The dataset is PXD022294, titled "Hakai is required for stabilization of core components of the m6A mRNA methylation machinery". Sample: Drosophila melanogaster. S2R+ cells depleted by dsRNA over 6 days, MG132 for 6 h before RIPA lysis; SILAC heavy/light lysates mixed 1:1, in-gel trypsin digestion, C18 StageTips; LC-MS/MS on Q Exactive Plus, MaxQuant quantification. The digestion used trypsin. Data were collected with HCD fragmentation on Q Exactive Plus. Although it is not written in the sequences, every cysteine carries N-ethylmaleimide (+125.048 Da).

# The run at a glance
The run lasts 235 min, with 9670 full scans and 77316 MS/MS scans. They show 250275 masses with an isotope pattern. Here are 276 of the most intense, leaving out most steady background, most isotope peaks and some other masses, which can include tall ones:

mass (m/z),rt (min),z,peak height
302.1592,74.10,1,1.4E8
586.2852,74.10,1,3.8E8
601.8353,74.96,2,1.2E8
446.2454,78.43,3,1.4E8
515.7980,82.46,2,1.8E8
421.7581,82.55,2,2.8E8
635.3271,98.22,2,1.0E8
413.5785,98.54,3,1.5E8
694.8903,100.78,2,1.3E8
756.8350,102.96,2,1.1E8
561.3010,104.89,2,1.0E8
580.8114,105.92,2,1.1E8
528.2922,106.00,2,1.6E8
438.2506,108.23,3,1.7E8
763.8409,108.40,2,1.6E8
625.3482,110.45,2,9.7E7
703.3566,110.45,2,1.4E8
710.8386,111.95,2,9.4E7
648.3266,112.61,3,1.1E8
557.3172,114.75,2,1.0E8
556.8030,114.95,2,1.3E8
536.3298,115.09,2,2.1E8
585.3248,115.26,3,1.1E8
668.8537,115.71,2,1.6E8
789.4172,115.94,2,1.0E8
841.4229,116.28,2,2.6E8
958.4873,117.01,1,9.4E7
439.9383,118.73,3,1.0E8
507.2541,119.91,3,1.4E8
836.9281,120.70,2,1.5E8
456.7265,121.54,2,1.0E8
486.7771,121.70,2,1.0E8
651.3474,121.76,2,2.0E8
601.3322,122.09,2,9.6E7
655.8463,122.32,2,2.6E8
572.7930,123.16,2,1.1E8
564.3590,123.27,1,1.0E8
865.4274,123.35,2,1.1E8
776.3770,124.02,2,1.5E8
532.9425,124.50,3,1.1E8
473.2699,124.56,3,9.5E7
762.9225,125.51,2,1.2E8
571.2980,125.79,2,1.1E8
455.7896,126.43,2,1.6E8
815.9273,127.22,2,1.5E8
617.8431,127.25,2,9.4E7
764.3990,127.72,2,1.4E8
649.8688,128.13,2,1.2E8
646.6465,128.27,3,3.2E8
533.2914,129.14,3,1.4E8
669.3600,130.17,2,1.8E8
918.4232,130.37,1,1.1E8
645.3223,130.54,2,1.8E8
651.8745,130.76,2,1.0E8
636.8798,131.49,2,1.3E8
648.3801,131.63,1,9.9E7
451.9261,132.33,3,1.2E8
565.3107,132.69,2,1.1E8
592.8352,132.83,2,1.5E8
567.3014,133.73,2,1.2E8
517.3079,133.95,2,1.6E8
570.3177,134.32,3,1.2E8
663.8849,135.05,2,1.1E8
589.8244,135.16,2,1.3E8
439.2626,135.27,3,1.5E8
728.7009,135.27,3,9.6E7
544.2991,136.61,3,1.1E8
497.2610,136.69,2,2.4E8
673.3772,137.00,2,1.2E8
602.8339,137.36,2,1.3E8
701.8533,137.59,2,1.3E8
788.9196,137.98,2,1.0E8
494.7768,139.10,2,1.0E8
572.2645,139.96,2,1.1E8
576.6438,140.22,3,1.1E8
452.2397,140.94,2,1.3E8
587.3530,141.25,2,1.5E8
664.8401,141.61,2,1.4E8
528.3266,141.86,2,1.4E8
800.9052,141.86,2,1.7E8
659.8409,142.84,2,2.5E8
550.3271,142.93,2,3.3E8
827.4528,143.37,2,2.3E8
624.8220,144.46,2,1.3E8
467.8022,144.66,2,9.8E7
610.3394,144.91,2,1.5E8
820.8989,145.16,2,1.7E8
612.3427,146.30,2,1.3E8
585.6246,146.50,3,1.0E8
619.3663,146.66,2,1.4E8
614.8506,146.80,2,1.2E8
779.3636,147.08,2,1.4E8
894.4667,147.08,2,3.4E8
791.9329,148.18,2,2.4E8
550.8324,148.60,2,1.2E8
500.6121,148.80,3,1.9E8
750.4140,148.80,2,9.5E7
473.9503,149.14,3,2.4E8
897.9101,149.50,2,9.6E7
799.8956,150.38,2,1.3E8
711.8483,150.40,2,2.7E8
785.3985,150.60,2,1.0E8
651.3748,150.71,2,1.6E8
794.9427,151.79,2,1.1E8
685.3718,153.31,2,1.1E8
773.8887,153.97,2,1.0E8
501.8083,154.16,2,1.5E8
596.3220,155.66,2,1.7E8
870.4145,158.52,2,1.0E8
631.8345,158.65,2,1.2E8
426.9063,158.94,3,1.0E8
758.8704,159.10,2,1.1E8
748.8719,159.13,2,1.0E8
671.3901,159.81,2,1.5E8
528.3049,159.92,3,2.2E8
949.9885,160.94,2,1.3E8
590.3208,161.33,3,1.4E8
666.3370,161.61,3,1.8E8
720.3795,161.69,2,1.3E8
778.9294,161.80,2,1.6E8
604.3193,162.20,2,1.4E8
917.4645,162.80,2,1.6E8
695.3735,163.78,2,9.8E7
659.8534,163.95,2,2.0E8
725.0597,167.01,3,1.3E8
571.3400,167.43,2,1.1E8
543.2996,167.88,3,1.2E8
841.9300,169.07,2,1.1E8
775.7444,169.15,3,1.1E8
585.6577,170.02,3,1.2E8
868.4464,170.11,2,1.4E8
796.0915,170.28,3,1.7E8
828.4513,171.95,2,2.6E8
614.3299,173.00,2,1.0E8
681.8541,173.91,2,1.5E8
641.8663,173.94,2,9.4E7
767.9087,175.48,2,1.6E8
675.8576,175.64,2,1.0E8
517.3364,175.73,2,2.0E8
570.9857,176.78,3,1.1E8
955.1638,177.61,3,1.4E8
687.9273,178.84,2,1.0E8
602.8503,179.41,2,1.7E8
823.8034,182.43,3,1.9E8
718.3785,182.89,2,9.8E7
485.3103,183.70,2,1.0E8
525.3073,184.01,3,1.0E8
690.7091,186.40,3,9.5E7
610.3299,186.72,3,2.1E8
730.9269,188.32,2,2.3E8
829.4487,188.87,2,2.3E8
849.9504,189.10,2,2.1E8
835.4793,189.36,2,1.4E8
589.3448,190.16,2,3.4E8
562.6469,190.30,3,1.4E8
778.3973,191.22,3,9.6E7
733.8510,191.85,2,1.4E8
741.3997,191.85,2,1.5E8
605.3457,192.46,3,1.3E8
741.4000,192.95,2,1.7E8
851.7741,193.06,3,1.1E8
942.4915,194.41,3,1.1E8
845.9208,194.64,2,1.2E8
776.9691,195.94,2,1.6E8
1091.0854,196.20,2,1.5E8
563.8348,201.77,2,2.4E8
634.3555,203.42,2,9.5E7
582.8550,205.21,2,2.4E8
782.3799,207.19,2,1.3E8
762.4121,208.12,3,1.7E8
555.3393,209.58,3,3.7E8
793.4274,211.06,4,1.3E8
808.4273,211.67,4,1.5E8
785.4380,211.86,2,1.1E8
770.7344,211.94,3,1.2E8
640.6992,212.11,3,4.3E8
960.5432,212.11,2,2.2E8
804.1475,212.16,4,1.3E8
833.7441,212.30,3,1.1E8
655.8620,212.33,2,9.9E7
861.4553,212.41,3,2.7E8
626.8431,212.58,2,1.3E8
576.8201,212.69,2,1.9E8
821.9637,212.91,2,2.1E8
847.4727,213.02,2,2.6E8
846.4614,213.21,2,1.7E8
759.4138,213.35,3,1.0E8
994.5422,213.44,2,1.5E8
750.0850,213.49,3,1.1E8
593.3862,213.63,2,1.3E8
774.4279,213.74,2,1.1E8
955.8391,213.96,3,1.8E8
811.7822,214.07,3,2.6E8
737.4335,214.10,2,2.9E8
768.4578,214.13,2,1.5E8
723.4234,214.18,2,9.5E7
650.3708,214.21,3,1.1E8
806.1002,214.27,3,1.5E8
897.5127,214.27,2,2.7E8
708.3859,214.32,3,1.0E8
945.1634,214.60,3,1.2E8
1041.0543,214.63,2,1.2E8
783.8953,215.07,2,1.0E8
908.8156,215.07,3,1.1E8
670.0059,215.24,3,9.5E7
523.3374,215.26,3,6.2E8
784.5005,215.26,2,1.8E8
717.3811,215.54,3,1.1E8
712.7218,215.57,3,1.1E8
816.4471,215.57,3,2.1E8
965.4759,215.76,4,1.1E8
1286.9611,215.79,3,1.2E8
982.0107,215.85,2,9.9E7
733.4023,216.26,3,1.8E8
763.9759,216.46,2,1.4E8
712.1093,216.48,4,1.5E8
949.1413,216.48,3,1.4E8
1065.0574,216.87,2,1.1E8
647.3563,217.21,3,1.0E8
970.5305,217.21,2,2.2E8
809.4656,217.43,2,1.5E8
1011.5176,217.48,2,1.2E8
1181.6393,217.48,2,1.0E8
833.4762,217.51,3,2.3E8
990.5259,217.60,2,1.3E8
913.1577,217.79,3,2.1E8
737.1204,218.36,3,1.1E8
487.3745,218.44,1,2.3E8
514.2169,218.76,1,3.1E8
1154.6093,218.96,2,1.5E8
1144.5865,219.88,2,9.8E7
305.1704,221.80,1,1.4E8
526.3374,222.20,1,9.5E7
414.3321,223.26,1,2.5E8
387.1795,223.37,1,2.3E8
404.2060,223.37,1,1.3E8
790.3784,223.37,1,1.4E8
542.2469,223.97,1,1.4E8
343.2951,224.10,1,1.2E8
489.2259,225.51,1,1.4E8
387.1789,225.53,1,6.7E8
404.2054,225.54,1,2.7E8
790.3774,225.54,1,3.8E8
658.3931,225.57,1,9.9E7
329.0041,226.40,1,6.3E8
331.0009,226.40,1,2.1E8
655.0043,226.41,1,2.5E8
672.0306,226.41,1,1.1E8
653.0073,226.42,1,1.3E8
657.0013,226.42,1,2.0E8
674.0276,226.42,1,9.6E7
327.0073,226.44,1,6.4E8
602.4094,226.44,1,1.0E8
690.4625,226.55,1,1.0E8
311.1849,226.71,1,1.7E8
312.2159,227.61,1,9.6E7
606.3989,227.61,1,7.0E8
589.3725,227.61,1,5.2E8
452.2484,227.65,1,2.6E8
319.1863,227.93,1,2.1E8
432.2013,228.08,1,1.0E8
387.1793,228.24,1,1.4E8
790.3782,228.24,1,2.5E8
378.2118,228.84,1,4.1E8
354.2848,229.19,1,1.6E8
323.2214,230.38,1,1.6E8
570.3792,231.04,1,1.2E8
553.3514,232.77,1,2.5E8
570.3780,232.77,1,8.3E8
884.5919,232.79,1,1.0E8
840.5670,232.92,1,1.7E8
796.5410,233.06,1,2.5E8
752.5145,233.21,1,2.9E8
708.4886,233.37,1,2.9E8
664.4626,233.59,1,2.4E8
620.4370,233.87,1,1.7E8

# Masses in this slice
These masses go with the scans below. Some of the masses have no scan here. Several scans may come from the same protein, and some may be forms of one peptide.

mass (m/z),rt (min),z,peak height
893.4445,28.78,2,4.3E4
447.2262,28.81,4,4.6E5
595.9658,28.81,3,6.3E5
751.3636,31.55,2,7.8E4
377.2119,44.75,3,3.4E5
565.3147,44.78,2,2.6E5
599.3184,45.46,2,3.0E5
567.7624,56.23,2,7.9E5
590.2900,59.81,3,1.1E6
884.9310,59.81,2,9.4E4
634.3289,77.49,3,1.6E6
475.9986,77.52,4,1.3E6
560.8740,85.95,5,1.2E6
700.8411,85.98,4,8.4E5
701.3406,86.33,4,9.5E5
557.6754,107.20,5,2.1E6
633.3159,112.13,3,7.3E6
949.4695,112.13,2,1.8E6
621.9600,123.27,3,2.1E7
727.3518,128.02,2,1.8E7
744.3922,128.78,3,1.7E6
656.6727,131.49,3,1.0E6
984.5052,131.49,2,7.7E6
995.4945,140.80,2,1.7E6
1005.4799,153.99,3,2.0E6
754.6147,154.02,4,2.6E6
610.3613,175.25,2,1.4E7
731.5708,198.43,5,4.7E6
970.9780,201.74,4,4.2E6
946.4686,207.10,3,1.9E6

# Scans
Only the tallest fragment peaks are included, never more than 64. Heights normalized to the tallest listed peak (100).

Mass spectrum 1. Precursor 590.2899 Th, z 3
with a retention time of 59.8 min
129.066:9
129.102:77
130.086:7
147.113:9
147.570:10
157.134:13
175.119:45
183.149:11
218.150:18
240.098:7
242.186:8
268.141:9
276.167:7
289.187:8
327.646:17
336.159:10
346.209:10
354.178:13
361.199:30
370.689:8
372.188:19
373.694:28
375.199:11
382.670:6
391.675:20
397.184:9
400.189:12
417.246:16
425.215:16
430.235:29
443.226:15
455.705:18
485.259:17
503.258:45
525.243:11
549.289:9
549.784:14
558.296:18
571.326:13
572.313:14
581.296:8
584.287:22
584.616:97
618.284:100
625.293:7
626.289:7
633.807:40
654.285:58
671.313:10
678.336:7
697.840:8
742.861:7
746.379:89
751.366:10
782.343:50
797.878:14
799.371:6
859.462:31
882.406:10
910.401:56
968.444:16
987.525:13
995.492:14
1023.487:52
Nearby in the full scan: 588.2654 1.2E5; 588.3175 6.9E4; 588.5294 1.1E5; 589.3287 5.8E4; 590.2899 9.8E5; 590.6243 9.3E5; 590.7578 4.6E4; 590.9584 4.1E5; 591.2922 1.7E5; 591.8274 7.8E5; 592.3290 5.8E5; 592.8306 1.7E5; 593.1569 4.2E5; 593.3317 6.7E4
Fragment assignments: y1 at 175.119; y3 at 375.199; y4 at 503.258; y5 at 618.284; y6 at 746.379; y6^2 at 373.694; y7 at 859.462; y7^2 at 430.235; y8 at 987.525; y9^2 at 558.296; y12^2 at 751.366; b2 at 268.141; b3 at 397.184; b4 at 525.243; b5 at 654.285; b5^2 at 327.646; b6 at 782.343; b6^2 at 391.675; b7 at 910.401; b7^2 at 455.705; b8 at 1023.487; b10^2 at 633.807; b11^2 at 697.840; b13^2 at 797.878; y8-H2O^2 at 485.259; y9-H2O^2 at 549.289; y9-NH3^2 at 549.784; y11-NH3^2 at 678.336; b6-H2O^2 at 382.670; b10-NH3^2 at 625.293; a5 at 626.289; a7 at 882.406; a8 at 995.492; parent-H2O^3 at 584.287; parent-NH3^3 at 584.616; int LK at 242.186; int KDQ at 372.188; int KDQA at 443.226
Proposed sequence: [Gln->pyro-Glu]-QREQEQQLKDQAER
Assignment confidence: 0.99

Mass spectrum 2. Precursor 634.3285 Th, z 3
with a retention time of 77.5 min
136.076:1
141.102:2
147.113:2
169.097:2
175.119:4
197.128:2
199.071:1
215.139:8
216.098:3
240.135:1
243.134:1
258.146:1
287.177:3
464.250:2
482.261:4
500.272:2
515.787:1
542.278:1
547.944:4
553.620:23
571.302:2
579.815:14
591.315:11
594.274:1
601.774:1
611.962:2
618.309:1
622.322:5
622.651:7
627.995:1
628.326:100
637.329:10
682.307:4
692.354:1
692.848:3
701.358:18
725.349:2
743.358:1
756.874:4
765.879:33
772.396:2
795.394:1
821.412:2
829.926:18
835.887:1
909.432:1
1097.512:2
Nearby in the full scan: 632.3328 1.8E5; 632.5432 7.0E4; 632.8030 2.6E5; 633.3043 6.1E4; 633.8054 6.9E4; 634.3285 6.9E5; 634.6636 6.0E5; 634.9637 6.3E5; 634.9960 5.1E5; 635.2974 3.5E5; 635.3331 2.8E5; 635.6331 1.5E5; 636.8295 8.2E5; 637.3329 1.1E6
Fragment assignments: y1 at 175.119; y4^2 at 287.177; y8^2 at 515.787; y9^2 at 579.815; y10^2 at 637.329; y11^2 at 701.358; y12^2 at 765.879; y13^2 at 829.926; y13^3 at 553.620; y14^3 at 591.315; b2 at 243.134; b4 at 500.272; b5 at 628.326; b6 at 743.358; y6-NH3 at 772.396; y9-NH3^2 at 571.302; y11-H2O^2 at 692.354; y11-NH3^2 at 692.848; y12-H2O^2 at 756.874; y13-NH3^2 at 821.412; b4-H2O at 482.261; b6-H2O at 725.349; a2 at 215.139; int KE-H2O at 240.135; int KE at 258.146
Proposed sequence: ELKEQDQQLSELRER
Assignment confidence: 0.99

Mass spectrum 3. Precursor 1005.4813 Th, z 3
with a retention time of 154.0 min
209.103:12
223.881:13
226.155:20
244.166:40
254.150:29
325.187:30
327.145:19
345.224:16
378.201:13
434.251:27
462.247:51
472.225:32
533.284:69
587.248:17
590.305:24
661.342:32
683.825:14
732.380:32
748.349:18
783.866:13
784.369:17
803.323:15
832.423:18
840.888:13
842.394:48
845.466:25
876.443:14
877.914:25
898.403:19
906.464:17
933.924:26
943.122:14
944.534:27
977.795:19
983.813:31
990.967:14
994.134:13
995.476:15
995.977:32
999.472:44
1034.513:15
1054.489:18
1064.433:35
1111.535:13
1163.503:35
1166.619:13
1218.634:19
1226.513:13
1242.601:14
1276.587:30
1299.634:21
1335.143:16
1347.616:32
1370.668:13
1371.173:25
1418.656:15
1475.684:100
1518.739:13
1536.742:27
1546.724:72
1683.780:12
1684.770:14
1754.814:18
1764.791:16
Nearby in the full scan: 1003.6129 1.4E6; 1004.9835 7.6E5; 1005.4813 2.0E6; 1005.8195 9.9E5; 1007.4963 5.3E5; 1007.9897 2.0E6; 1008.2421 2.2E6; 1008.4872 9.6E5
Fragment assignments: y7 at 906.464; y8 at 1034.513; y10 at 1218.634; y13 at 1518.739; y21^2 at 1242.601; y22^2 at 1299.634; y23^2 at 1335.143; y24^2 at 1370.668; y25^3 at 943.122; b12^2 at 683.825; b13^2 at 748.349; b14^2 at 783.866; b15^2 at 840.888; b16^2 at 898.403; b17^2 at 933.924; b19^2 at 1054.489; b3-H2O at 327.145; parent-CH4SO^3 at 983.813; parent-NH3^3 at 999.472; b14^2+i at 784.369; y24^2+i at 1371.173
Proposed sequence: WSAANSDVERLHEANDALQLEM[Oxidation]EQLK via the M+1 peak
Assignment confidence: 0.90

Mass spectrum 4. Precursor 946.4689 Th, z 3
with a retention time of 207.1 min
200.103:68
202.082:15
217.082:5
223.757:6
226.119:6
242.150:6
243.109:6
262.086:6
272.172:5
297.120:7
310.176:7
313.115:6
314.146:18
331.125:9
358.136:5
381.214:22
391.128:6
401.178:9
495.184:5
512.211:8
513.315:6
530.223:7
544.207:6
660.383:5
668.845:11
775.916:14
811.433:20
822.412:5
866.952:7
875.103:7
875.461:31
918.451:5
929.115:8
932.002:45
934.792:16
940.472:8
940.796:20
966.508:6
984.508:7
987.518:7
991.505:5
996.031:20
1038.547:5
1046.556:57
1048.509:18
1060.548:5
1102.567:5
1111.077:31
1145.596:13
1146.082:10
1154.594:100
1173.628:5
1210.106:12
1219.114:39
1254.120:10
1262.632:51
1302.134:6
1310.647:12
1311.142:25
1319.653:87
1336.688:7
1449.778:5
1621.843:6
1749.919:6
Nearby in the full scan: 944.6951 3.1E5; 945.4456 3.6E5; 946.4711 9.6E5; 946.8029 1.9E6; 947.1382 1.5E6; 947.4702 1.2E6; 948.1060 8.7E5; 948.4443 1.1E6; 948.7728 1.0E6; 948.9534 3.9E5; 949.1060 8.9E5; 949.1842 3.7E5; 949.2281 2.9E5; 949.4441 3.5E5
Fragment assignments: y2 at 310.176; y3 at 381.214; y11 at 1336.688; y11^2 at 668.845; y12 at 1449.778; y13^2 at 775.916; y14 at 1621.843; y14^2 at 811.433; y15 at 1749.919; y15^2 at 875.461; y16^2 at 932.002; y17^2 at 996.031; y18^2 at 1046.556; y19^2 at 1111.077; y20^2 at 1154.594; y21^2 at 1219.114; y22^2 at 1262.632; y23^2 at 1319.653; b2 at 200.103; b3 at 314.146; b4 at 401.178; b5 at 530.223; y15-NH3^2 at 866.952; y17-NH3^2 at 987.518; y19-NH3^2 at 1102.567; y20-H2O^2 at 1145.596; y20-NH3^2 at 1146.082; y21-H2O^2 at 1210.106; y22-NH3^2 at 1254.120; y23-H2O^2 at 1310.647; y23-NH3^2 at 1311.142; b3-NH3 at 297.120; b5-H2O at 512.211; parent-H2O^3 at 940.472; parent-NH3^3 at 940.796; int NS at 202.082; int SE at 217.082; int QL at 242.150; int QN at 243.109; int NSE-H2O at 313.115; int NSE at 331.125
Proposed sequence: AQNSESETQLQATISNLREQLDAYK
Assignment confidence: 0.99

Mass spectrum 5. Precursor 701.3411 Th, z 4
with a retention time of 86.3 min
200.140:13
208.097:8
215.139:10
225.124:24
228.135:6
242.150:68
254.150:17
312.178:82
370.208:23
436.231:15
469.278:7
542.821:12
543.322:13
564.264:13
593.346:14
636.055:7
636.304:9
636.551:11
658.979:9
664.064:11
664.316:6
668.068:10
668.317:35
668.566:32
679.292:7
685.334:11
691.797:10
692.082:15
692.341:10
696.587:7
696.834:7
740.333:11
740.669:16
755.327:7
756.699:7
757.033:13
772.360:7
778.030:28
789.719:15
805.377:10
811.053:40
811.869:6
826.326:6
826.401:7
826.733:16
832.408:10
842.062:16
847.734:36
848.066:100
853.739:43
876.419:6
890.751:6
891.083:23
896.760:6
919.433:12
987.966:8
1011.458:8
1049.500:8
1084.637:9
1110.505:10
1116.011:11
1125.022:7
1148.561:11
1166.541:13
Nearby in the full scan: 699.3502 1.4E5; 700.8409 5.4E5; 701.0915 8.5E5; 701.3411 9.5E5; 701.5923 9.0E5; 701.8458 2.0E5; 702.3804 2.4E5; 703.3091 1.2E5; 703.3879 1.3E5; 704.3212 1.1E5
Fragment assignments: y2 at 312.178; y4 at 564.264; y5 at 679.292; y6 at 826.326; y12^2 at 755.327; y13^2 at 811.869; y15^2 at 919.433; y16^2 at 987.966; y16^3 at 658.979; y18^3 at 740.333; y19^2 at 1166.541; y19^3 at 778.030; y20^3 at 811.053; y21^3 at 853.739; b2 at 242.150; b3 at 370.208; b4 at 469.278; b2-NH3 at 225.124; parent-NH3^4 at 696.587; parent-NH3^4+i at 696.834; y18^3+i at 740.669
Proposed sequence: LQQVLDEHSKLQNAQELM[Oxidation]DHDHR via the M+2 peak
Assignment confidence: 0.99

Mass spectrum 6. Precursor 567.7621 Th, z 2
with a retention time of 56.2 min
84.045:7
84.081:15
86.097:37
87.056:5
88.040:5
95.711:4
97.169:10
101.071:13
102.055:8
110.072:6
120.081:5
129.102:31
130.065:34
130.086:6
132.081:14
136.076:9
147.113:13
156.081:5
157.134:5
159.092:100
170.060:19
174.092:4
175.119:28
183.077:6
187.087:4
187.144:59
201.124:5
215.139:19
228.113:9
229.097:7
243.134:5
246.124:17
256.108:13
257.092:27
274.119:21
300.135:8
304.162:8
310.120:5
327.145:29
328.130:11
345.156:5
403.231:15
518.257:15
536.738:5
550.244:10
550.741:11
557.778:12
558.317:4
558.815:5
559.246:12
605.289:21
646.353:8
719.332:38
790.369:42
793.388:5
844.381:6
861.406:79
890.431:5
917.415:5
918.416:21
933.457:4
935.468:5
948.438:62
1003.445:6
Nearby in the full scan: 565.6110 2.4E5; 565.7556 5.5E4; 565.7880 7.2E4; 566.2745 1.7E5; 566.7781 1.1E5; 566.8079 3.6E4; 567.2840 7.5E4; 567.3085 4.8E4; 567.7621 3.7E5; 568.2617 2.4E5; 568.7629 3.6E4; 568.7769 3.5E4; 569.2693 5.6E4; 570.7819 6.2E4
Fragment assignments: y1 at 175.119; y2 at 304.162; y3 at 403.231; y4 at 518.257; y5 at 605.289; y6 at 719.332; y7 at 790.369; y8 at 861.406; y9 at 948.438; b2 at 274.119; b3 at 345.156; y8-NH3 at 844.381; b2-H2O at 256.108; b3-H2O at 327.145; a2 at 246.124; parent-NH3^2 at 559.246; immonium E-H2O at 84.045; immonium N at 87.056; immonium D at 88.040; immonium E at 102.055; immonium W at 159.092
Proposed sequence: WSAANSDVER
Assignment confidence: 0.99

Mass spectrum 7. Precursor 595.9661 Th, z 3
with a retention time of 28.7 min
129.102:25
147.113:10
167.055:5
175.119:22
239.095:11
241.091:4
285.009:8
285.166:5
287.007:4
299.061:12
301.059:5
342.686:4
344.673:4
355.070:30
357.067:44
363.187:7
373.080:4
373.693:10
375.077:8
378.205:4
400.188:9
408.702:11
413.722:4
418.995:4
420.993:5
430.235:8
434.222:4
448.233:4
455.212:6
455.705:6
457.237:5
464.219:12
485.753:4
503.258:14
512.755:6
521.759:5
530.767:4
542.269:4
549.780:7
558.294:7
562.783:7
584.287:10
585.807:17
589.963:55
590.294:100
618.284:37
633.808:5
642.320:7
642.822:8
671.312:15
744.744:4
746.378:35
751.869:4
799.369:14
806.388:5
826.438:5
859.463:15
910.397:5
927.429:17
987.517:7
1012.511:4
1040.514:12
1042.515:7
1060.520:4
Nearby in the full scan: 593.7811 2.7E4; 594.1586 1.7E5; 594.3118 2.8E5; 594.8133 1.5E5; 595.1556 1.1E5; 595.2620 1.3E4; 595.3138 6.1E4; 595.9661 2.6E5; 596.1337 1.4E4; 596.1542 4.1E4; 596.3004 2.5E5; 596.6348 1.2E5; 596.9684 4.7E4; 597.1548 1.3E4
Relative to scan 1, the neutral mass is about 17.03 Da heavier. Recurring here: that scan's y4, y5, y6, y6^2, y7, y7^2, y8 and y9^2. Moved by the same mass, divided by the ion's charge: scan 1's b2 to 285.166, b4 to 542.269, b5 to 671.312, b6 to 799.369, b6^2 to 400.188.
Fragment assignments: y1 at 175.119; y4 at 503.258; y5 at 618.284; y6 at 746.378; y6^2 at 373.693; y7 at 859.463; y7^2 at 430.235; y8 at 987.517; y9^2 at 558.294; b2 at 285.166; b4 at 542.269; b5 at 671.312; b6 at 799.369; b6^2 at 400.188; b7 at 927.429; b7^2 at 464.219; b8 at 1040.514; b10^2 at 642.320; b13^2 at 806.388; y8-NH3^2 at 485.753; y9-NH3^2 at 549.780; b7-NH3 at 910.397; b7-H2O^2 at 455.212; b7-NH3^2 at 455.705; b10-NH3^2 at 633.808; a8 at 1012.511; parent-H2O^3 at 589.963; parent-NH3^3 at 590.294; b10^2+i at 642.822
Proposed sequence: QREQEQQLKDQAER
Assignment confidence: 0.99

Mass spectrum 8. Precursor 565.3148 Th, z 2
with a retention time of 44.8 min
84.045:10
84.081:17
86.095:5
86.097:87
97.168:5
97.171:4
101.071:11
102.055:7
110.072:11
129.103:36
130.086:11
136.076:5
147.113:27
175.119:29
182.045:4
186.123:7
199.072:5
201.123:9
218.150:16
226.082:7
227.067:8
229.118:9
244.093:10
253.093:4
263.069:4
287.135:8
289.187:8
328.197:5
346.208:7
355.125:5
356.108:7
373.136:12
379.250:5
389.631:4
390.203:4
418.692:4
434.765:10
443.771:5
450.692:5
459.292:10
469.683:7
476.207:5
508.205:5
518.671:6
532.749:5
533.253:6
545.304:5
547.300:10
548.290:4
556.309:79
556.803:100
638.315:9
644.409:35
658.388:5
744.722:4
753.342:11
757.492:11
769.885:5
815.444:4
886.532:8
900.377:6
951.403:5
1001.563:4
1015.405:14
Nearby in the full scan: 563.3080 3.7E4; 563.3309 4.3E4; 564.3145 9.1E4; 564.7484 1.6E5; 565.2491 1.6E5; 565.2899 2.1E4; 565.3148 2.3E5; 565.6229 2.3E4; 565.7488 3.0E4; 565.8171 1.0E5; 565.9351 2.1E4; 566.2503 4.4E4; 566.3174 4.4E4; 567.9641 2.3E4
Fragment assignments: y1 at 147.113; y2 at 218.150; y3 at 346.208; y4 at 459.292; y6 at 644.409; y7 at 757.492; y7^2 at 379.250; y8 at 886.532; y8^2 at 443.771; y9 at 1001.563; b2 at 244.093; b3 at 373.136; y1-H2O at 129.103; y1-NH3 at 130.086; y2-NH3 at 201.123; y3-H2O at 328.197; y8-H2O^2 at 434.765; b2-H2O at 226.082; b2-NH3 at 227.067; b3-H2O at 355.125; b3-NH3 at 356.108; a1 at 101.071; parent-H2O^2 at 556.309; parent-NH3^2 at 556.803; int GK at 186.123; immonium E-H2O at 84.045; immonium K-NH3 at 84.081; immonium L/I at 86.097; immonium E at 102.055
Proposed sequence: QDEIGKIQAK
Assignment confidence: 0.99
Probably mixed in: IDM[Oxidation]DGYEAAK, charge 2, m/z 564.75; its peaks: b2 at 229.118; y3 at 289.187; y6 at 638.315; y7 at 753.342; y8 at 900.377; y9 at 1015.405

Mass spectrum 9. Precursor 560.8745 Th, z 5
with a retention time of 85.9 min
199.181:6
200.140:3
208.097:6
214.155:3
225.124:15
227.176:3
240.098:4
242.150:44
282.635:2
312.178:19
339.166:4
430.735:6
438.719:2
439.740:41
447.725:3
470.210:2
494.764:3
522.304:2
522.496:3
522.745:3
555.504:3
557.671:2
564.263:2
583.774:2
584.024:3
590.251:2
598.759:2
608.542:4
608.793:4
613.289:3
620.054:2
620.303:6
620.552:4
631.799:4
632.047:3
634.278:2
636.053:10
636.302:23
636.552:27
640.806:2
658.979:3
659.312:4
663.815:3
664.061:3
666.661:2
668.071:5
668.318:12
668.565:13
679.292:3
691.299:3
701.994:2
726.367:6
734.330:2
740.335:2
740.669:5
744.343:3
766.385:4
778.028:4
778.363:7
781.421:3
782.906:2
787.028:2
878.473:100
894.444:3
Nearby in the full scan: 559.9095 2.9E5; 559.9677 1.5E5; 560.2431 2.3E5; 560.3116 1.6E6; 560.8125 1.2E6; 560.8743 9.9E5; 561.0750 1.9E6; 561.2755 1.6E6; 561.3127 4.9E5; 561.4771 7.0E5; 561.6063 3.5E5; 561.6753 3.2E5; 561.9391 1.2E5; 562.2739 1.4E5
Fragment assignments: y2 at 312.178; y4 at 564.263; y4^2 at 282.635; y5 at 679.292; y7^2 at 470.210; y9^2 at 598.759; y10^2 at 634.278; y11^2 at 691.299; y15^3 at 613.289; y16^3 at 658.979; y17^3 at 701.994; y18^3 at 740.335; y19^3 at 778.028; b2 at 242.150; y9-NH3^2 at 590.251; b2-NH3 at 225.124; a2 at 214.155; y16^3+i at 659.312; y18^3+i at 740.669; y19^3+i at 778.363
Proposed sequence: LQQVLDEHSKLQNAQELM[Oxidation]DHDHR
Assignment confidence: 0.99

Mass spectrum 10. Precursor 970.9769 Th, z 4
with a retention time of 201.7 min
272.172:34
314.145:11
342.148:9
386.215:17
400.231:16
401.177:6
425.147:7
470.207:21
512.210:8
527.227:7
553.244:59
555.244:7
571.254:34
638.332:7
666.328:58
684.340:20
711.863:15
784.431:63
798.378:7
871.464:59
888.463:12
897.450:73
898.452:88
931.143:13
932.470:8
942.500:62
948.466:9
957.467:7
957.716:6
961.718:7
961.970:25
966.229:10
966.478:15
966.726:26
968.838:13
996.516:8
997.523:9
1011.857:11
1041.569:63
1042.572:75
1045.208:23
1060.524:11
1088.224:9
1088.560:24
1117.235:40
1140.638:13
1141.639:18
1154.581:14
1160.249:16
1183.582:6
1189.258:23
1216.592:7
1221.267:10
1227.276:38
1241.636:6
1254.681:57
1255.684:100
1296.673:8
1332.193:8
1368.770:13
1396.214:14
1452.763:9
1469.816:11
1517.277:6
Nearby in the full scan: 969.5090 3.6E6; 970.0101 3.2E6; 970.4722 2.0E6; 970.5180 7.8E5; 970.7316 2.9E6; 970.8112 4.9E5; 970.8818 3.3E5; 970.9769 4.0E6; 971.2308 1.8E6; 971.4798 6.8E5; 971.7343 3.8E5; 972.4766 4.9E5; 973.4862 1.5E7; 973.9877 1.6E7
Fragment assignments: y8 at 932.470; y9 at 1060.524; y12^2 at 711.863; y22^2 at 1296.673; y23^2 at 1332.193; y23^3 at 888.463; y24^2 at 1396.214; y24^3 at 931.143; y25^2 at 1452.763; y25^3 at 968.838; y26^2 at 1517.277; y26^3 at 1011.857; y28^3 at 1088.560; b3 at 314.145; b4 at 401.177; b5-H2O at 512.210; parent-H2O^4 at 966.229; parent-NH3^4 at 966.478; parent-NH3^4+i at 966.726
Proposed sequence: AQNSESETQ[Deamidated]LQATISNLREQLDAYKQTEQGIQEK via the M+1 peak
Assignment confidence: 0.70
Competing matches: AQNSESETQLQATISNLREQLDAYKQTEQGIQEK via the M+2 peak - 0.15; something unlisted - 0.15
The extra dalton could be deamidation or an isotope peak.

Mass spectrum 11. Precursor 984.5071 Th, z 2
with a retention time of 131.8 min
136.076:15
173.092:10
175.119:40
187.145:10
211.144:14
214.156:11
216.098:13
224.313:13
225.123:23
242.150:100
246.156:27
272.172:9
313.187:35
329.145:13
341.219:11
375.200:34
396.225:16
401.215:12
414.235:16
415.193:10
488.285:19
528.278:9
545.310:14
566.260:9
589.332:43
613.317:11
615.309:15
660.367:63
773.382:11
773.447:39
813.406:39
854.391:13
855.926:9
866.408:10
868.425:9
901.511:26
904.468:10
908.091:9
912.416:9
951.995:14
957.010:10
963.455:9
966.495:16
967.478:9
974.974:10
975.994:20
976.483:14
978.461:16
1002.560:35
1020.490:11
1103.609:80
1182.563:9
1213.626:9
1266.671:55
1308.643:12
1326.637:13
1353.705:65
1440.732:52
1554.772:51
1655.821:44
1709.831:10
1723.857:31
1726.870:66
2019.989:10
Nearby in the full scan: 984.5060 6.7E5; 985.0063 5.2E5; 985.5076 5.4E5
Fragment assignments: y1 at 175.119; y2 at 246.156; y3 at 375.200; y4 at 488.285; y5 at 589.332; y6 at 660.367; y7 at 773.447; y8 at 901.511; y9 at 1002.560; y10 at 1103.609; y11 at 1266.671; y12 at 1353.705; y13 at 1440.732; y14 at 1554.772; y15 at 1655.821; y16 at 1726.870; b2 at 242.150; b3 at 313.187; b4 at 414.235; b5 at 528.278; b6 at 615.309; b12 at 1308.643; y16-NH3 at 1709.831; b2-NH3 at 225.123; b4-H2O at 396.225; a2 at 214.156; parent-NH3^2 at 975.994; int AT at 173.092; int TN at 216.098; int QATN at 415.193; immonium Y at 136.076
Proposed sequence: LQATNSSYTTQIATLEAR
Assignment confidence: 0.99

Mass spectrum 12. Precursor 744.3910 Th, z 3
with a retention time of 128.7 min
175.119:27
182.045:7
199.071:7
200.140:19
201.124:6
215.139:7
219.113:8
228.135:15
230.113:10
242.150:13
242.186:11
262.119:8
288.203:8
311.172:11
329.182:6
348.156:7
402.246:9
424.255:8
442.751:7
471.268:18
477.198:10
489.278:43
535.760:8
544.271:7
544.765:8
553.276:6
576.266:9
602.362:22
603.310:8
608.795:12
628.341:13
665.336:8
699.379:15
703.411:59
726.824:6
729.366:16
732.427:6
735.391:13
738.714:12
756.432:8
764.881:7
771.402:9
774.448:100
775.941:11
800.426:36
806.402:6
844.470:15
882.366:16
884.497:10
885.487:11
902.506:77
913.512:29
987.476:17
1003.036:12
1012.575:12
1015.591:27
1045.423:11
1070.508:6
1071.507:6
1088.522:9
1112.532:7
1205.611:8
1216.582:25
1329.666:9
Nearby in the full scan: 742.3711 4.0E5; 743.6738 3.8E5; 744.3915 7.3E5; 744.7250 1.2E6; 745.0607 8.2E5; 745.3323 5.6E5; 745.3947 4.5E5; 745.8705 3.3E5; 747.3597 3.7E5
Fragment assignments: y1 at 175.119; y2 at 288.203; y3 at 402.246; y4 at 489.278; y5 at 602.362; y6 at 703.411; y7 at 774.448; y8 at 902.506; y9 at 1015.591; b2 at 242.186; b7 at 771.402; b9 at 987.476; b10 at 1088.522; b10^2 at 544.765; b11 at 1216.582; b11^2 at 608.795; b12 at 1329.666; b12^2 at 665.336; b13^2 at 729.366; b14^2 at 764.881; y4-H2O at 471.268; y7-H2O at 756.432; y8-H2O at 884.497; y8-NH3 at 885.487; y8-H2O^2 at 442.751; b4-NH3 at 424.255; b10-H2O at 1070.508; b10-H2O^2 at 535.760; b15-H2O^2 at 806.402; parent-NH3^3 at 738.714; int KA at 200.140; int IS at 201.124; int TI at 215.139; int NL at 228.135; int TQ at 230.113; int QL at 242.150; b10-H2O+i at 1071.507
Proposed sequence: LKAQNSESETQLQATISNLR
Assignment confidence: 0.99

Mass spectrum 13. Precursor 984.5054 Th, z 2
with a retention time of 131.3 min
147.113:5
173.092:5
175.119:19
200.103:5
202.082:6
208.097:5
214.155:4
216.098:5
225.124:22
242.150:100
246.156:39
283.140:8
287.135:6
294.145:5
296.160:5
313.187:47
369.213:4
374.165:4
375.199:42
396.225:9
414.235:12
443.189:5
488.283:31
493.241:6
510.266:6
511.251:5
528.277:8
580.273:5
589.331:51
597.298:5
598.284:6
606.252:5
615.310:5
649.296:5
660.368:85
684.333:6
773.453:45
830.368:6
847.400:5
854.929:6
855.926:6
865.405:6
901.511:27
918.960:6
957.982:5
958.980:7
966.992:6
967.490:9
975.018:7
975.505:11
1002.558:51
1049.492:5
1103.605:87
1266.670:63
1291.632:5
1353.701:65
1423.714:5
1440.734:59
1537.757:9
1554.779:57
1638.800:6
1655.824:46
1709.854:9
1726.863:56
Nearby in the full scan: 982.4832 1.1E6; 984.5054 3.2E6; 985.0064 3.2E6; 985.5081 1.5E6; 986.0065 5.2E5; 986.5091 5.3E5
Same precursor as scan 11. Shared peaks include scan 11's y9, y10, y11, y12, y13, y14, y15 and y16.
Fragment assignments: y1 at 175.119; y2 at 246.156; y3 at 375.199; y4 at 488.283; y5 at 589.331; y6 at 660.368; y7 at 773.453; y8 at 901.511; y9 at 1002.558; y10 at 1103.605; y11 at 1266.670; y12 at 1353.701; y13 at 1440.734; y14 at 1554.779; y15 at 1655.824; y16 at 1726.863; b2 at 242.150; b3 at 313.187; b4 at 414.235; b5 at 528.277; b6 at 615.310; b8 at 865.405; y13-NH3 at 1423.714; y14-NH3 at 1537.757; y15-NH3 at 1638.800; y16-H2O^2 at 854.929; y17-H2O^2 at 918.960; b2-NH3 at 225.124; b3-NH3 at 296.160; b4-H2O at 396.225; b5-H2O at 510.266; b5-NH3 at 511.251; b6-H2O at 597.298; b6-NH3 at 598.284; b7-H2O at 684.333; b8-H2O at 847.400; b10-H2O at 1049.492; a2 at 214.155; parent-H2O^2 at 975.505; int AT at 173.092; int QA at 200.103; int NS at 202.082; int TN at 216.098; int ATN at 287.135; int ATNS at 374.165
Proposed sequence: LQATNSSYTTQIATLEAR
Assignment confidence: 0.99

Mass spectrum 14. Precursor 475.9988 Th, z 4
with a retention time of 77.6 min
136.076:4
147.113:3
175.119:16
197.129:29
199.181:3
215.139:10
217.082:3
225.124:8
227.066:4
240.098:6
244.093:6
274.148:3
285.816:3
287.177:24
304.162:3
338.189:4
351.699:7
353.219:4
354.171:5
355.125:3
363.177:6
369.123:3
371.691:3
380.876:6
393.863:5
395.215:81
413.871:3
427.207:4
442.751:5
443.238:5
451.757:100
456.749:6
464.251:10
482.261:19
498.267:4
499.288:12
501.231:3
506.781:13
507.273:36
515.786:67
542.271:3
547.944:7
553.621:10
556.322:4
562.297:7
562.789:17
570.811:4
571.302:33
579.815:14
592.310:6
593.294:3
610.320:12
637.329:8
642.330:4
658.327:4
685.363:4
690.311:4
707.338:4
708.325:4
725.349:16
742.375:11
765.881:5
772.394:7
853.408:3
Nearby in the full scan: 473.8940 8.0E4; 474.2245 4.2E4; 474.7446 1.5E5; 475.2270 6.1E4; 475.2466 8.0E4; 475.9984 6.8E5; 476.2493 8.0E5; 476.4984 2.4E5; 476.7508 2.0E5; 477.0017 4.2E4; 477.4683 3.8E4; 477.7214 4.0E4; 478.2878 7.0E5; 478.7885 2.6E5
Same neutral mass as scan 2, at another charge and at about the same time. Recurring here: that scan's y1, y4^2, y8^2, y9^2, y10^2, y12^2 and y13^3.
Fragment assignments: y1 at 175.119; y2 at 304.162; y4^2 at 287.177; y5^2 at 351.699; y6^2 at 395.215; y7^2 at 451.757; y8^2 at 515.786; y9^2 at 579.815; y10^2 at 637.329; y12^2 at 765.881; y13^3 at 553.621; y3-NH3 at 443.238; y4-NH3 at 556.322; y5-NH3 at 685.363; y6-NH3 at 772.394; y7-H2O^2 at 442.751; y8-H2O^2 at 506.781; y8-NH3^2 at 507.273; y9-H2O^2 at 570.811; y9-NH3^2 at 571.302; b2-H2O at 225.124; b3-H2O at 353.219; b4-H2O at 482.261; b5-H2O at 610.320; b6-H2O at 725.349; b6-H2O^2 at 363.177; b7-H2O at 853.408; b7-H2O^2 at 427.207; a2 at 215.139; int SE at 217.082; int QD at 244.093; int LKEQ at 499.288; int KEQD at 501.231
Proposed sequence: ELKEQDQQLSELRER
Assignment confidence: 0.99

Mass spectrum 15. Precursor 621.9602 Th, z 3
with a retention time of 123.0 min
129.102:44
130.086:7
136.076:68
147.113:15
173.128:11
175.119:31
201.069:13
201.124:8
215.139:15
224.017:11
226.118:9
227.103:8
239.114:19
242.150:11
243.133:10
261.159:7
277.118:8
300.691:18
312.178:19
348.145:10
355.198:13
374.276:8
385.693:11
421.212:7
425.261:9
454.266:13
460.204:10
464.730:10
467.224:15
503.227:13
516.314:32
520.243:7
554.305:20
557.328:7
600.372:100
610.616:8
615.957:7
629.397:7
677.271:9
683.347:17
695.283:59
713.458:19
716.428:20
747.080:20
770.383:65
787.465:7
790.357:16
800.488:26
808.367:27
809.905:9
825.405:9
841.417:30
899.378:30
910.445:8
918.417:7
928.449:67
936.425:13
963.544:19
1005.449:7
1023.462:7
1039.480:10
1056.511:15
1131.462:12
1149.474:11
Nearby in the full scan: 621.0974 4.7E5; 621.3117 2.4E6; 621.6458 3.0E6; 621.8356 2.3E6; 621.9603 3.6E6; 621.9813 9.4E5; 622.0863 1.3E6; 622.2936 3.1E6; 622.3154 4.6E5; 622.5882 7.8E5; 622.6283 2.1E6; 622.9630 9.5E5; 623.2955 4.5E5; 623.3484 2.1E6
Fragment assignments: y1 at 175.119; y2 at 312.178; y3 at 425.261; y4 at 554.305; y5 at 683.347; y6 at 770.383; y6^2 at 385.693; y7 at 841.417; y7^2 at 421.212; y8 at 928.449; y8^2 at 464.730; y9 at 1056.511; b2 at 239.114; b4 at 467.224; b5 at 695.283; b5^2 at 348.145; b6 at 808.367; b7 at 936.425; b8 at 1023.462; y8-H2O at 910.445; y9-NH3 at 1039.480; y9-NH3^2 at 520.243; b5-H2O at 677.271; b6-H2O at 790.357; b7-H2O at 918.417; b7-NH3^2 at 460.204; b8-H2O at 1005.449; b8-H2O^2 at 503.227; parent-H2O^3 at 615.957; int TL at 215.139; int LQ at 242.150; int EL at 243.133
Proposed sequence: HTLDCLQSASEELHR
Assignment confidence: 0.99

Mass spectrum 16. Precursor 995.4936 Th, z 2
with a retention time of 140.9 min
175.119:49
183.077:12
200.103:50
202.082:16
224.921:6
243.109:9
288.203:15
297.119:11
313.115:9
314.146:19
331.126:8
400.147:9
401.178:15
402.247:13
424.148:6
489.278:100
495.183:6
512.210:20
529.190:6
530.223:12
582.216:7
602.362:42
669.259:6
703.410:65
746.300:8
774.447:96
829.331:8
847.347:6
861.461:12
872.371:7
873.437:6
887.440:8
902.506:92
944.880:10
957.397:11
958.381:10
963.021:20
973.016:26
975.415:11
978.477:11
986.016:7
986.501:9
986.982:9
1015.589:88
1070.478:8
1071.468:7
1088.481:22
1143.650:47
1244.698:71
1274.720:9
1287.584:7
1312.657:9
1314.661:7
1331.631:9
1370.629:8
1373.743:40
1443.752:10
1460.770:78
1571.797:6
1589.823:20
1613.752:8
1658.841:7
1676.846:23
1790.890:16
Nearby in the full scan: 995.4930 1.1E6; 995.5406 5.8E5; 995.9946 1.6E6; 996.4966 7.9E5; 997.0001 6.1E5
Against scan 12, this peptide measures about 241.18 Da lighter. The peaks in common include scan 12's y2, y3, y4, y5, y6, y7, y8 and y9. Shifted by that mass: scan 12's b7 to 530.223 (b5 here), b9 to 746.300 (b7 here), b10 to 847.347 (b8 here), b12 to 1088.481 (b10 here).
Fragment assignments: y1 at 175.119; y2 at 288.203; y3 at 402.247; y4 at 489.278; y5 at 602.362; y6 at 703.410; y7 at 774.447; y8 at 902.506; y9 at 1015.589; y10 at 1143.650; y11 at 1244.698; y12 at 1373.743; y13 at 1460.770; y14 at 1589.823; y15 at 1676.846; y16 at 1790.890; b2 at 200.103; b3 at 314.146; b4 at 401.178; b5 at 530.223; b7 at 746.300; b8 at 847.347; b10 at 1088.481; b12 at 1287.584; y13-NH3 at 1443.752; y14-H2O at 1571.797; y15-H2O at 1658.841; y16-NH3^2 at 887.440; b2-NH3 at 183.077; b3-NH3 at 297.119; b5-H2O at 512.210; b8-H2O at 829.331; b9-H2O at 957.397; b9-NH3 at 958.381; b10-H2O at 1070.478; b10-NH3 at 1071.468; b13-H2O at 1370.629; parent-NH3^2 at 986.982; int NS at 202.082; int QN at 243.109; int NSE-H2O at 313.115; int NSE at 331.126
Proposed sequence: AQNSESETQLQATISNLR
Assignment confidence: 0.99

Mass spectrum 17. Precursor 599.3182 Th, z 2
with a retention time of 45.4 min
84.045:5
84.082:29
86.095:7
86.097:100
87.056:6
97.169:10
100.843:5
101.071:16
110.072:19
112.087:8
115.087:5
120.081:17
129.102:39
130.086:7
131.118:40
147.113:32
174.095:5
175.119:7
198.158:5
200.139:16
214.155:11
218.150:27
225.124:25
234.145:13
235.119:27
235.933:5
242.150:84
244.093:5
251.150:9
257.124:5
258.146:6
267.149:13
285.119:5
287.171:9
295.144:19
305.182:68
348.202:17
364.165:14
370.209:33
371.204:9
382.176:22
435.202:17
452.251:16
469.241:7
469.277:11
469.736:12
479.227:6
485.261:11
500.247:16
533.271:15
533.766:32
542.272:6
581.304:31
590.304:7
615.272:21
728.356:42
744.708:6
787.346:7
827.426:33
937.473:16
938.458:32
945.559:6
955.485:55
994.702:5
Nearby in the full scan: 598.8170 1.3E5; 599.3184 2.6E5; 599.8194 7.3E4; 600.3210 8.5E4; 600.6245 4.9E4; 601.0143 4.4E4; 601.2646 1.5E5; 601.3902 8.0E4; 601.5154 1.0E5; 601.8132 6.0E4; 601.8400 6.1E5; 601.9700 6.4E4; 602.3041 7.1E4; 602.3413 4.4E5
Fragment assignments: y1 at 147.113; y2 at 234.145; y3 at 371.204; y4 at 500.247; y5 at 615.272; y6 at 728.356; y7 at 827.426; y8 at 955.485; y9^2 at 542.272; b2 at 242.150; b3 at 370.209; b4 at 469.277; y1-H2O at 129.102; y1-NH3 at 130.086; y8-H2O at 937.473; y8-NH3 at 938.458; y8-H2O^2 at 469.241; y8-NH3^2 at 469.736; y9-H2O^2 at 533.271; y9-NH3^2 at 533.766; b2-NH3 at 225.124; b4-NH3 at 452.251; a2 at 214.155; parent-NH3^2 at 590.304; int QQ at 257.124; immonium E-H2O at 84.045; immonium K-NH3 at 84.082; immonium L/I at 86.097; immonium Q at 101.071; immonium H at 110.072
Proposed sequence: LQQVLDEHSK via the M+1 peak
Assignment confidence: 0.99

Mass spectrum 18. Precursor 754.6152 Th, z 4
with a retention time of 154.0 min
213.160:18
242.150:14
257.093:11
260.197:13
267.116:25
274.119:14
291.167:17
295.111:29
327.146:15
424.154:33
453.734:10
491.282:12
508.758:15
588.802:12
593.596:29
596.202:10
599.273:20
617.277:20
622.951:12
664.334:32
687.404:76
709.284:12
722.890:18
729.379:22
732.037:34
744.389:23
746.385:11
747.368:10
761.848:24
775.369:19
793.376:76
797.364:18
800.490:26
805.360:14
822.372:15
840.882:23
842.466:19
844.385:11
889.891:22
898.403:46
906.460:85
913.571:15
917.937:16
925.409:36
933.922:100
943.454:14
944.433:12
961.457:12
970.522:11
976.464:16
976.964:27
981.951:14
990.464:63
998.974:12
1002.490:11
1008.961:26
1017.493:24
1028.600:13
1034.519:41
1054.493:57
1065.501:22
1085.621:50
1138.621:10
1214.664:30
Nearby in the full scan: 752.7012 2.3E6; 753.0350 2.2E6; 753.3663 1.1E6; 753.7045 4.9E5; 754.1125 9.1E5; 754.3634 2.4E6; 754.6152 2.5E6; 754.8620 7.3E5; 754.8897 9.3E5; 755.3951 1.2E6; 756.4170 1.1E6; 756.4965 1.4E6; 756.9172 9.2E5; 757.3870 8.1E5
Fragment assignments: y2 at 260.197; y5 at 664.334; y6 at 793.376; y7 at 906.460; y7^2 at 453.734; y8 at 1034.519; b2 at 274.119; b15^2 at 840.882; b16^2 at 898.403; b16^3 at 599.273; b17^2 at 933.922; b17^3 at 622.951; b18^2 at 990.464; b19^2 at 1054.493; y6-CH4SO at 729.379; y6-H2O at 775.369; y7-CH4SO at 842.466; y8-CH4SO at 970.522; y8-NH3 at 1017.493; y8-H2O^2 at 508.758; b3-H2O at 327.146; b16-NH3^2 at 889.891; b17-NH3^2 at 925.409; b18-NH3^2 at 981.951; int LQ at 242.150
Proposed sequence: WSAANSDVERLHEANDALQLEM[Oxidation]EQLK via the M+2 peak
Assignment confidence: 0.90

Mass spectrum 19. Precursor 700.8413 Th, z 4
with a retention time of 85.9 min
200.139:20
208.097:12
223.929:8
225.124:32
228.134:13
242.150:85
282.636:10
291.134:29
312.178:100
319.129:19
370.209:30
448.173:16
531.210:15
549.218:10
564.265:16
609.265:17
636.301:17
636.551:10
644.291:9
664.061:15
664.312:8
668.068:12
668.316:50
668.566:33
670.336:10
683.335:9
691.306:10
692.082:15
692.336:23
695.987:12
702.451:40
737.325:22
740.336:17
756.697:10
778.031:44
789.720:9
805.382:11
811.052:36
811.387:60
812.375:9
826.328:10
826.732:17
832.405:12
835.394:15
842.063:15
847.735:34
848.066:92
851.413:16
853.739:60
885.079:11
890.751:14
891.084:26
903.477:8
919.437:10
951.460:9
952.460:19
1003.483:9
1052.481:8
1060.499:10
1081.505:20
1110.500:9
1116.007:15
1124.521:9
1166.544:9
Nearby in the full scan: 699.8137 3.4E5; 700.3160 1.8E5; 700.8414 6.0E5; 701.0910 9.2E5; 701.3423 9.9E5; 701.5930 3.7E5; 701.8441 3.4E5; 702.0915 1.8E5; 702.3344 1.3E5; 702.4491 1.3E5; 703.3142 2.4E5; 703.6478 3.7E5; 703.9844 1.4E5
The same neutral mass as scan 9, at another charge and at about the same time. Shared peaks include scan 9's b2, y2, y4, y4^2, y11^2, y18^3 and y19^3.
Fragment assignments: y2 at 312.178; y4 at 564.265; y4^2 at 282.636; y6 at 826.328; y11^2 at 691.306; y15^2 at 919.437; y17^2 at 1052.481; y18^3 at 740.336; y19^2 at 1166.544; y19^3 at 778.031; y20^3 at 811.052; y21^3 at 853.739; b2 at 242.150; b3 at 370.209; b2-NH3 at 225.124; y20^3+i at 811.387
Proposed sequence: LQQVLDEHSKLQNAQELM[Oxidation]DHDHR
Assignment confidence: 0.90

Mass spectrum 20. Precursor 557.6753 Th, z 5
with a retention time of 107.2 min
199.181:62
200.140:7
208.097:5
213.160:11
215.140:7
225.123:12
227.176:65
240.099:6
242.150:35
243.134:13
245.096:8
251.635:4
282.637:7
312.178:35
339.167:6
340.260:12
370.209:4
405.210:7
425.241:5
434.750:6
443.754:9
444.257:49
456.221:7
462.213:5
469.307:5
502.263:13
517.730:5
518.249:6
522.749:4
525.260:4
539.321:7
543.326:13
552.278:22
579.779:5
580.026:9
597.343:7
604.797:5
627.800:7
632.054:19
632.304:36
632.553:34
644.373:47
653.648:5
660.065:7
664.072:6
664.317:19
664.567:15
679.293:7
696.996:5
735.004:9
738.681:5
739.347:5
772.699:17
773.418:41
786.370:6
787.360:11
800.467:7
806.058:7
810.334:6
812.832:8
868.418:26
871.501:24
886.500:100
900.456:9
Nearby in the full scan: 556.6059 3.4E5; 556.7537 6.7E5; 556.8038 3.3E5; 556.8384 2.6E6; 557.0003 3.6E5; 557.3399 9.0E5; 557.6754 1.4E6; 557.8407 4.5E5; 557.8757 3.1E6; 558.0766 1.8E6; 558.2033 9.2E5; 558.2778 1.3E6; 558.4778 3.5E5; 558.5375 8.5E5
Relative to scan 19, the neutral mass is about 16.00 Da lighter. Shared peaks include scan 19's b2, b3, y2 and y4^2. Moved by the same mass, divided by the ion's charge: scan 19's y6 to 810.334, y18^3 to 735.004, y19^3 to 772.699.
Fragment assignments: y2 at 312.178; y4^2 at 282.637; y5 at 679.293; y6 at 810.334; y7^2 at 462.213; y16^3 at 653.648; y18^3 at 735.004; y19^3 at 772.699; b2 at 242.150; b3 at 370.209; y8-H2O^2 at 517.730; b2-NH3 at 225.123
Proposed sequence: LQQVLDEHSKLQNAQELMDHDHR
Assignment confidence: 0.90

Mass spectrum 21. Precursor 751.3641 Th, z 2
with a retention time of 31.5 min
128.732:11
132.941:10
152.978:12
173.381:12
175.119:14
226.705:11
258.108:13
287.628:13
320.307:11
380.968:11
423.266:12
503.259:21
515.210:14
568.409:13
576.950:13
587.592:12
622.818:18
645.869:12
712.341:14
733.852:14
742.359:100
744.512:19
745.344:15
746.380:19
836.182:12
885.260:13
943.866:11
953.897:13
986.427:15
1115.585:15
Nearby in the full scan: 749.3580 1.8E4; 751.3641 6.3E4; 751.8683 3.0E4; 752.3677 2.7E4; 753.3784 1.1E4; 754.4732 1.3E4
Compared with scan 7, this peptide measures about 284.16 Da lighter. The peaks in common include scan 7's y1, y4 and y6. Moved by the same mass: that scan's b4 to 258.108 (b2 here), b6 to 515.210 (b4 here).
Fragment assignments: y1 at 175.119; y4 at 503.259; y6 at 746.380; y9 at 1115.585; y10^2 at 622.818; b2 at 258.108; b4 at 515.210; parent-H2O^2 at 742.359
Proposed sequence: EQEQQLKDQAER
Assignment confidence: 0.85
Competing matches: something unlisted - 0.15

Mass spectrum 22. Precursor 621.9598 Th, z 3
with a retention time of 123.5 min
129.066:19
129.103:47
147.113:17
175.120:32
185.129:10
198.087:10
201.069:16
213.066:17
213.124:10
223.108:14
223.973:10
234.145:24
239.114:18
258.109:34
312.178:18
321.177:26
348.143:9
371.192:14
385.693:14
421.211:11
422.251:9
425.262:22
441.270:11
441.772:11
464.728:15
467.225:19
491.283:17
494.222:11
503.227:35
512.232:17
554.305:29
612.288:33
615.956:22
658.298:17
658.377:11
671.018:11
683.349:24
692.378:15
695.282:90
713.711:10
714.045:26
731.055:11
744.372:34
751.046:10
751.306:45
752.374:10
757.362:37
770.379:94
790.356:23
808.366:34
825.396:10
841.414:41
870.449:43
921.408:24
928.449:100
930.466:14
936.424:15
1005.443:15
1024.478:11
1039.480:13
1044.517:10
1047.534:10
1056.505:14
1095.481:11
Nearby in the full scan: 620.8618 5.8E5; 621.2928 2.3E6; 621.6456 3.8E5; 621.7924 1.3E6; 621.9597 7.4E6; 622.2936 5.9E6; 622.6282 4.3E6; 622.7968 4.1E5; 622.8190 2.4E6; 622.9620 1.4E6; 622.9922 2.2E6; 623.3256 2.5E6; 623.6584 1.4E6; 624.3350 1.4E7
The same precursor as scan 15 and at about the same time. Recurring here: scan 15's y5, y6, y6^2, y7, y7^2, y8, y8^2 and y9.
Fragment assignments: y1 at 175.120; y2 at 312.178; y3 at 425.262; y4 at 554.305; y5 at 683.349; y6 at 770.379; y6^2 at 385.693; y7 at 841.414; y7^2 at 421.211; y8 at 928.449; y8^2 at 464.728; y9 at 1056.505; b2 at 239.114; b4 at 467.225; b5 at 695.282; b5^2 at 348.143; b6 at 808.366; b7 at 936.424; b8^2 at 512.232; y6-H2O at 752.374; y9-NH3 at 1039.480; b6-H2O at 790.356; b8-H2O at 1005.443; b8-H2O^2 at 503.227; parent-H2O^3 at 615.956
Proposed sequence: HTLDCLQSASEELHR
Assignment confidence: 0.99

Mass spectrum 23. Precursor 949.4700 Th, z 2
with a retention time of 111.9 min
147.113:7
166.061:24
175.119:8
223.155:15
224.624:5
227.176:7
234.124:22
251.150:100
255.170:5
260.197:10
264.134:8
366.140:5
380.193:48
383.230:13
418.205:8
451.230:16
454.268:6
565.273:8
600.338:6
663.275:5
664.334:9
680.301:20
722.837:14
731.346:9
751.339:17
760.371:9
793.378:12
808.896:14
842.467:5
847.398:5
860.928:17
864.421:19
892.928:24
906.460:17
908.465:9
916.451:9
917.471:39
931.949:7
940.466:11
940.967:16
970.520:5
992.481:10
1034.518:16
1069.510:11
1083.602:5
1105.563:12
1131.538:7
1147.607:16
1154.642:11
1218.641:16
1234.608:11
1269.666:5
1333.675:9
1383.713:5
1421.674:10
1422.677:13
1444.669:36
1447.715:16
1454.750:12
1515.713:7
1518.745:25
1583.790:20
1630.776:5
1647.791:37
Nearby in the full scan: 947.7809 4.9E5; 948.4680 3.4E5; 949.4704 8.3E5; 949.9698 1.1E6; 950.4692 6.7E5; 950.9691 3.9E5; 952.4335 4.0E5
Fragment assignments: y1 at 147.113; y2 at 260.197; y5 at 664.334; y6 at 793.378; y7 at 906.460; y8 at 1034.518; y9 at 1147.607; y10 at 1218.641; y11 at 1333.675; y12 at 1447.715; y13 at 1518.745; y14 at 1647.791; y15^2 at 892.928; b2 at 251.150; b3 at 380.193; b4 at 451.230; b5 at 565.273; b6 at 680.301; b7 at 751.339; b8 at 864.421; b9 at 992.481; b10 at 1105.563; b11 at 1234.608; y5-CH4SO at 600.338; y7-CH4SO at 842.467; y8-CH4SO at 970.520; y9-CH4SO at 1083.602; y10-CH4SO at 1154.642; y11-CH4SO at 1269.666; y12-CH4SO at 1383.713; y13-CH4SO at 1454.750; y14-CH4SO at 1583.790; y14-NH3 at 1630.776; y15-CH4SO^2 at 860.928; b6-NH3 at 663.275; b8-NH3 at 847.398; a2 at 223.155; parent-CH4SO^2 at 917.471; parent-H2O^2 at 940.466; parent-H2O^2+i at 940.967
Proposed sequence: LHEANDALQLEM[Oxidation]EQLK
Assignment confidence: 0.99

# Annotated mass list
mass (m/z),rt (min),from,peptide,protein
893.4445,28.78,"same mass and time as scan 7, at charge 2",QREQEQQLKDQAER,Golgin245
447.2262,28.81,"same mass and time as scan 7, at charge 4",QREQEQQLKDQAER,Golgin245
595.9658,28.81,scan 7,QREQEQQLKDQAER,Golgin245
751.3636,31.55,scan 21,EQEQQLKDQAER,Golgin245
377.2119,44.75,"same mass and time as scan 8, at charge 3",QDEIGKIQAK,Golgin245
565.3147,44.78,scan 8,QDEIGKIQAK,Golgin245
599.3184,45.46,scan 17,LQQVLDEHSK via the M+1 peak,Golgin245
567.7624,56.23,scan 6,WSAANSDVER,Golgin245
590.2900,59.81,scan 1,[Gln->pyro-Glu]-QREQEQQLKDQAER,Golgin245
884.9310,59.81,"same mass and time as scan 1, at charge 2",[Gln->pyro-Glu]-QREQEQQLKDQAER,Golgin245
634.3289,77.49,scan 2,ELKEQDQQLSELRER,Golgin245
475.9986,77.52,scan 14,ELKEQDQQLSELRER,Golgin245
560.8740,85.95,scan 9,LQQVLDEHSKLQNAQELM[Oxidation]DHDHR,Golgin245
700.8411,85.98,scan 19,LQQVLDEHSKLQNAQELM[Oxidation]DHDHR,Golgin245
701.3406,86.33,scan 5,LQQVLDEHSKLQNAQELM[Oxidation]DHDHR via the M+2 peak,Golgin245
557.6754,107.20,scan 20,LQQVLDEHSKLQNAQELMDHDHR,Golgin245
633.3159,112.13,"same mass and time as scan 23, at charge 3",LHEANDALQLEM[Oxidation]EQLK,Golgin245
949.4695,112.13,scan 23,LHEANDALQLEM[Oxidation]EQLK,Golgin245
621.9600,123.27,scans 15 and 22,HTLDCLQSASEELHR,Golgin245
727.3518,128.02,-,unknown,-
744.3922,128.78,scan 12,LKAQNSESETQLQATISNLR,Golgin245
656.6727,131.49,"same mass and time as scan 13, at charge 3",LQATNSSYTTQIATLEAR,Golgin245
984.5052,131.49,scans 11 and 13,LQATNSSYTTQIATLEAR,Golgin245
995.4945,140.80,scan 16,AQNSESETQLQATISNLR,Golgin245
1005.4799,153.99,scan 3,WSAANSDVERLHEANDALQLEM[Oxidation]EQLK via the M+1 peak,Golgin245
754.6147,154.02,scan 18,WSAANSDVERLHEANDALQLEM[Oxidation]EQLK via the M+2 peak,Golgin245
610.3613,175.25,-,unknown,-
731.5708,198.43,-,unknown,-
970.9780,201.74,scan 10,AQNSESETQ[Deamidated]LQATISNLREQLDAYKQTEQGIQEK via the M+1 peak (uncertain),Golgin245
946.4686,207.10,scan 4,AQNSESETQLQATISNLREQLDAYK,Golgin245

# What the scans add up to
- Scans 1, 2, 3, 4, 5, 6, 7, 8, 9, 10, 11, 12, 13, 14, 15, 16, 17, 18, 19, 20, 21, 22 and 23: 15 peptides of SD05887p (Golgin245, Q8T8Q5). These scans cover residues 906-938, 956-970, 978-1006 and 1010-1089 of its 1489 residues.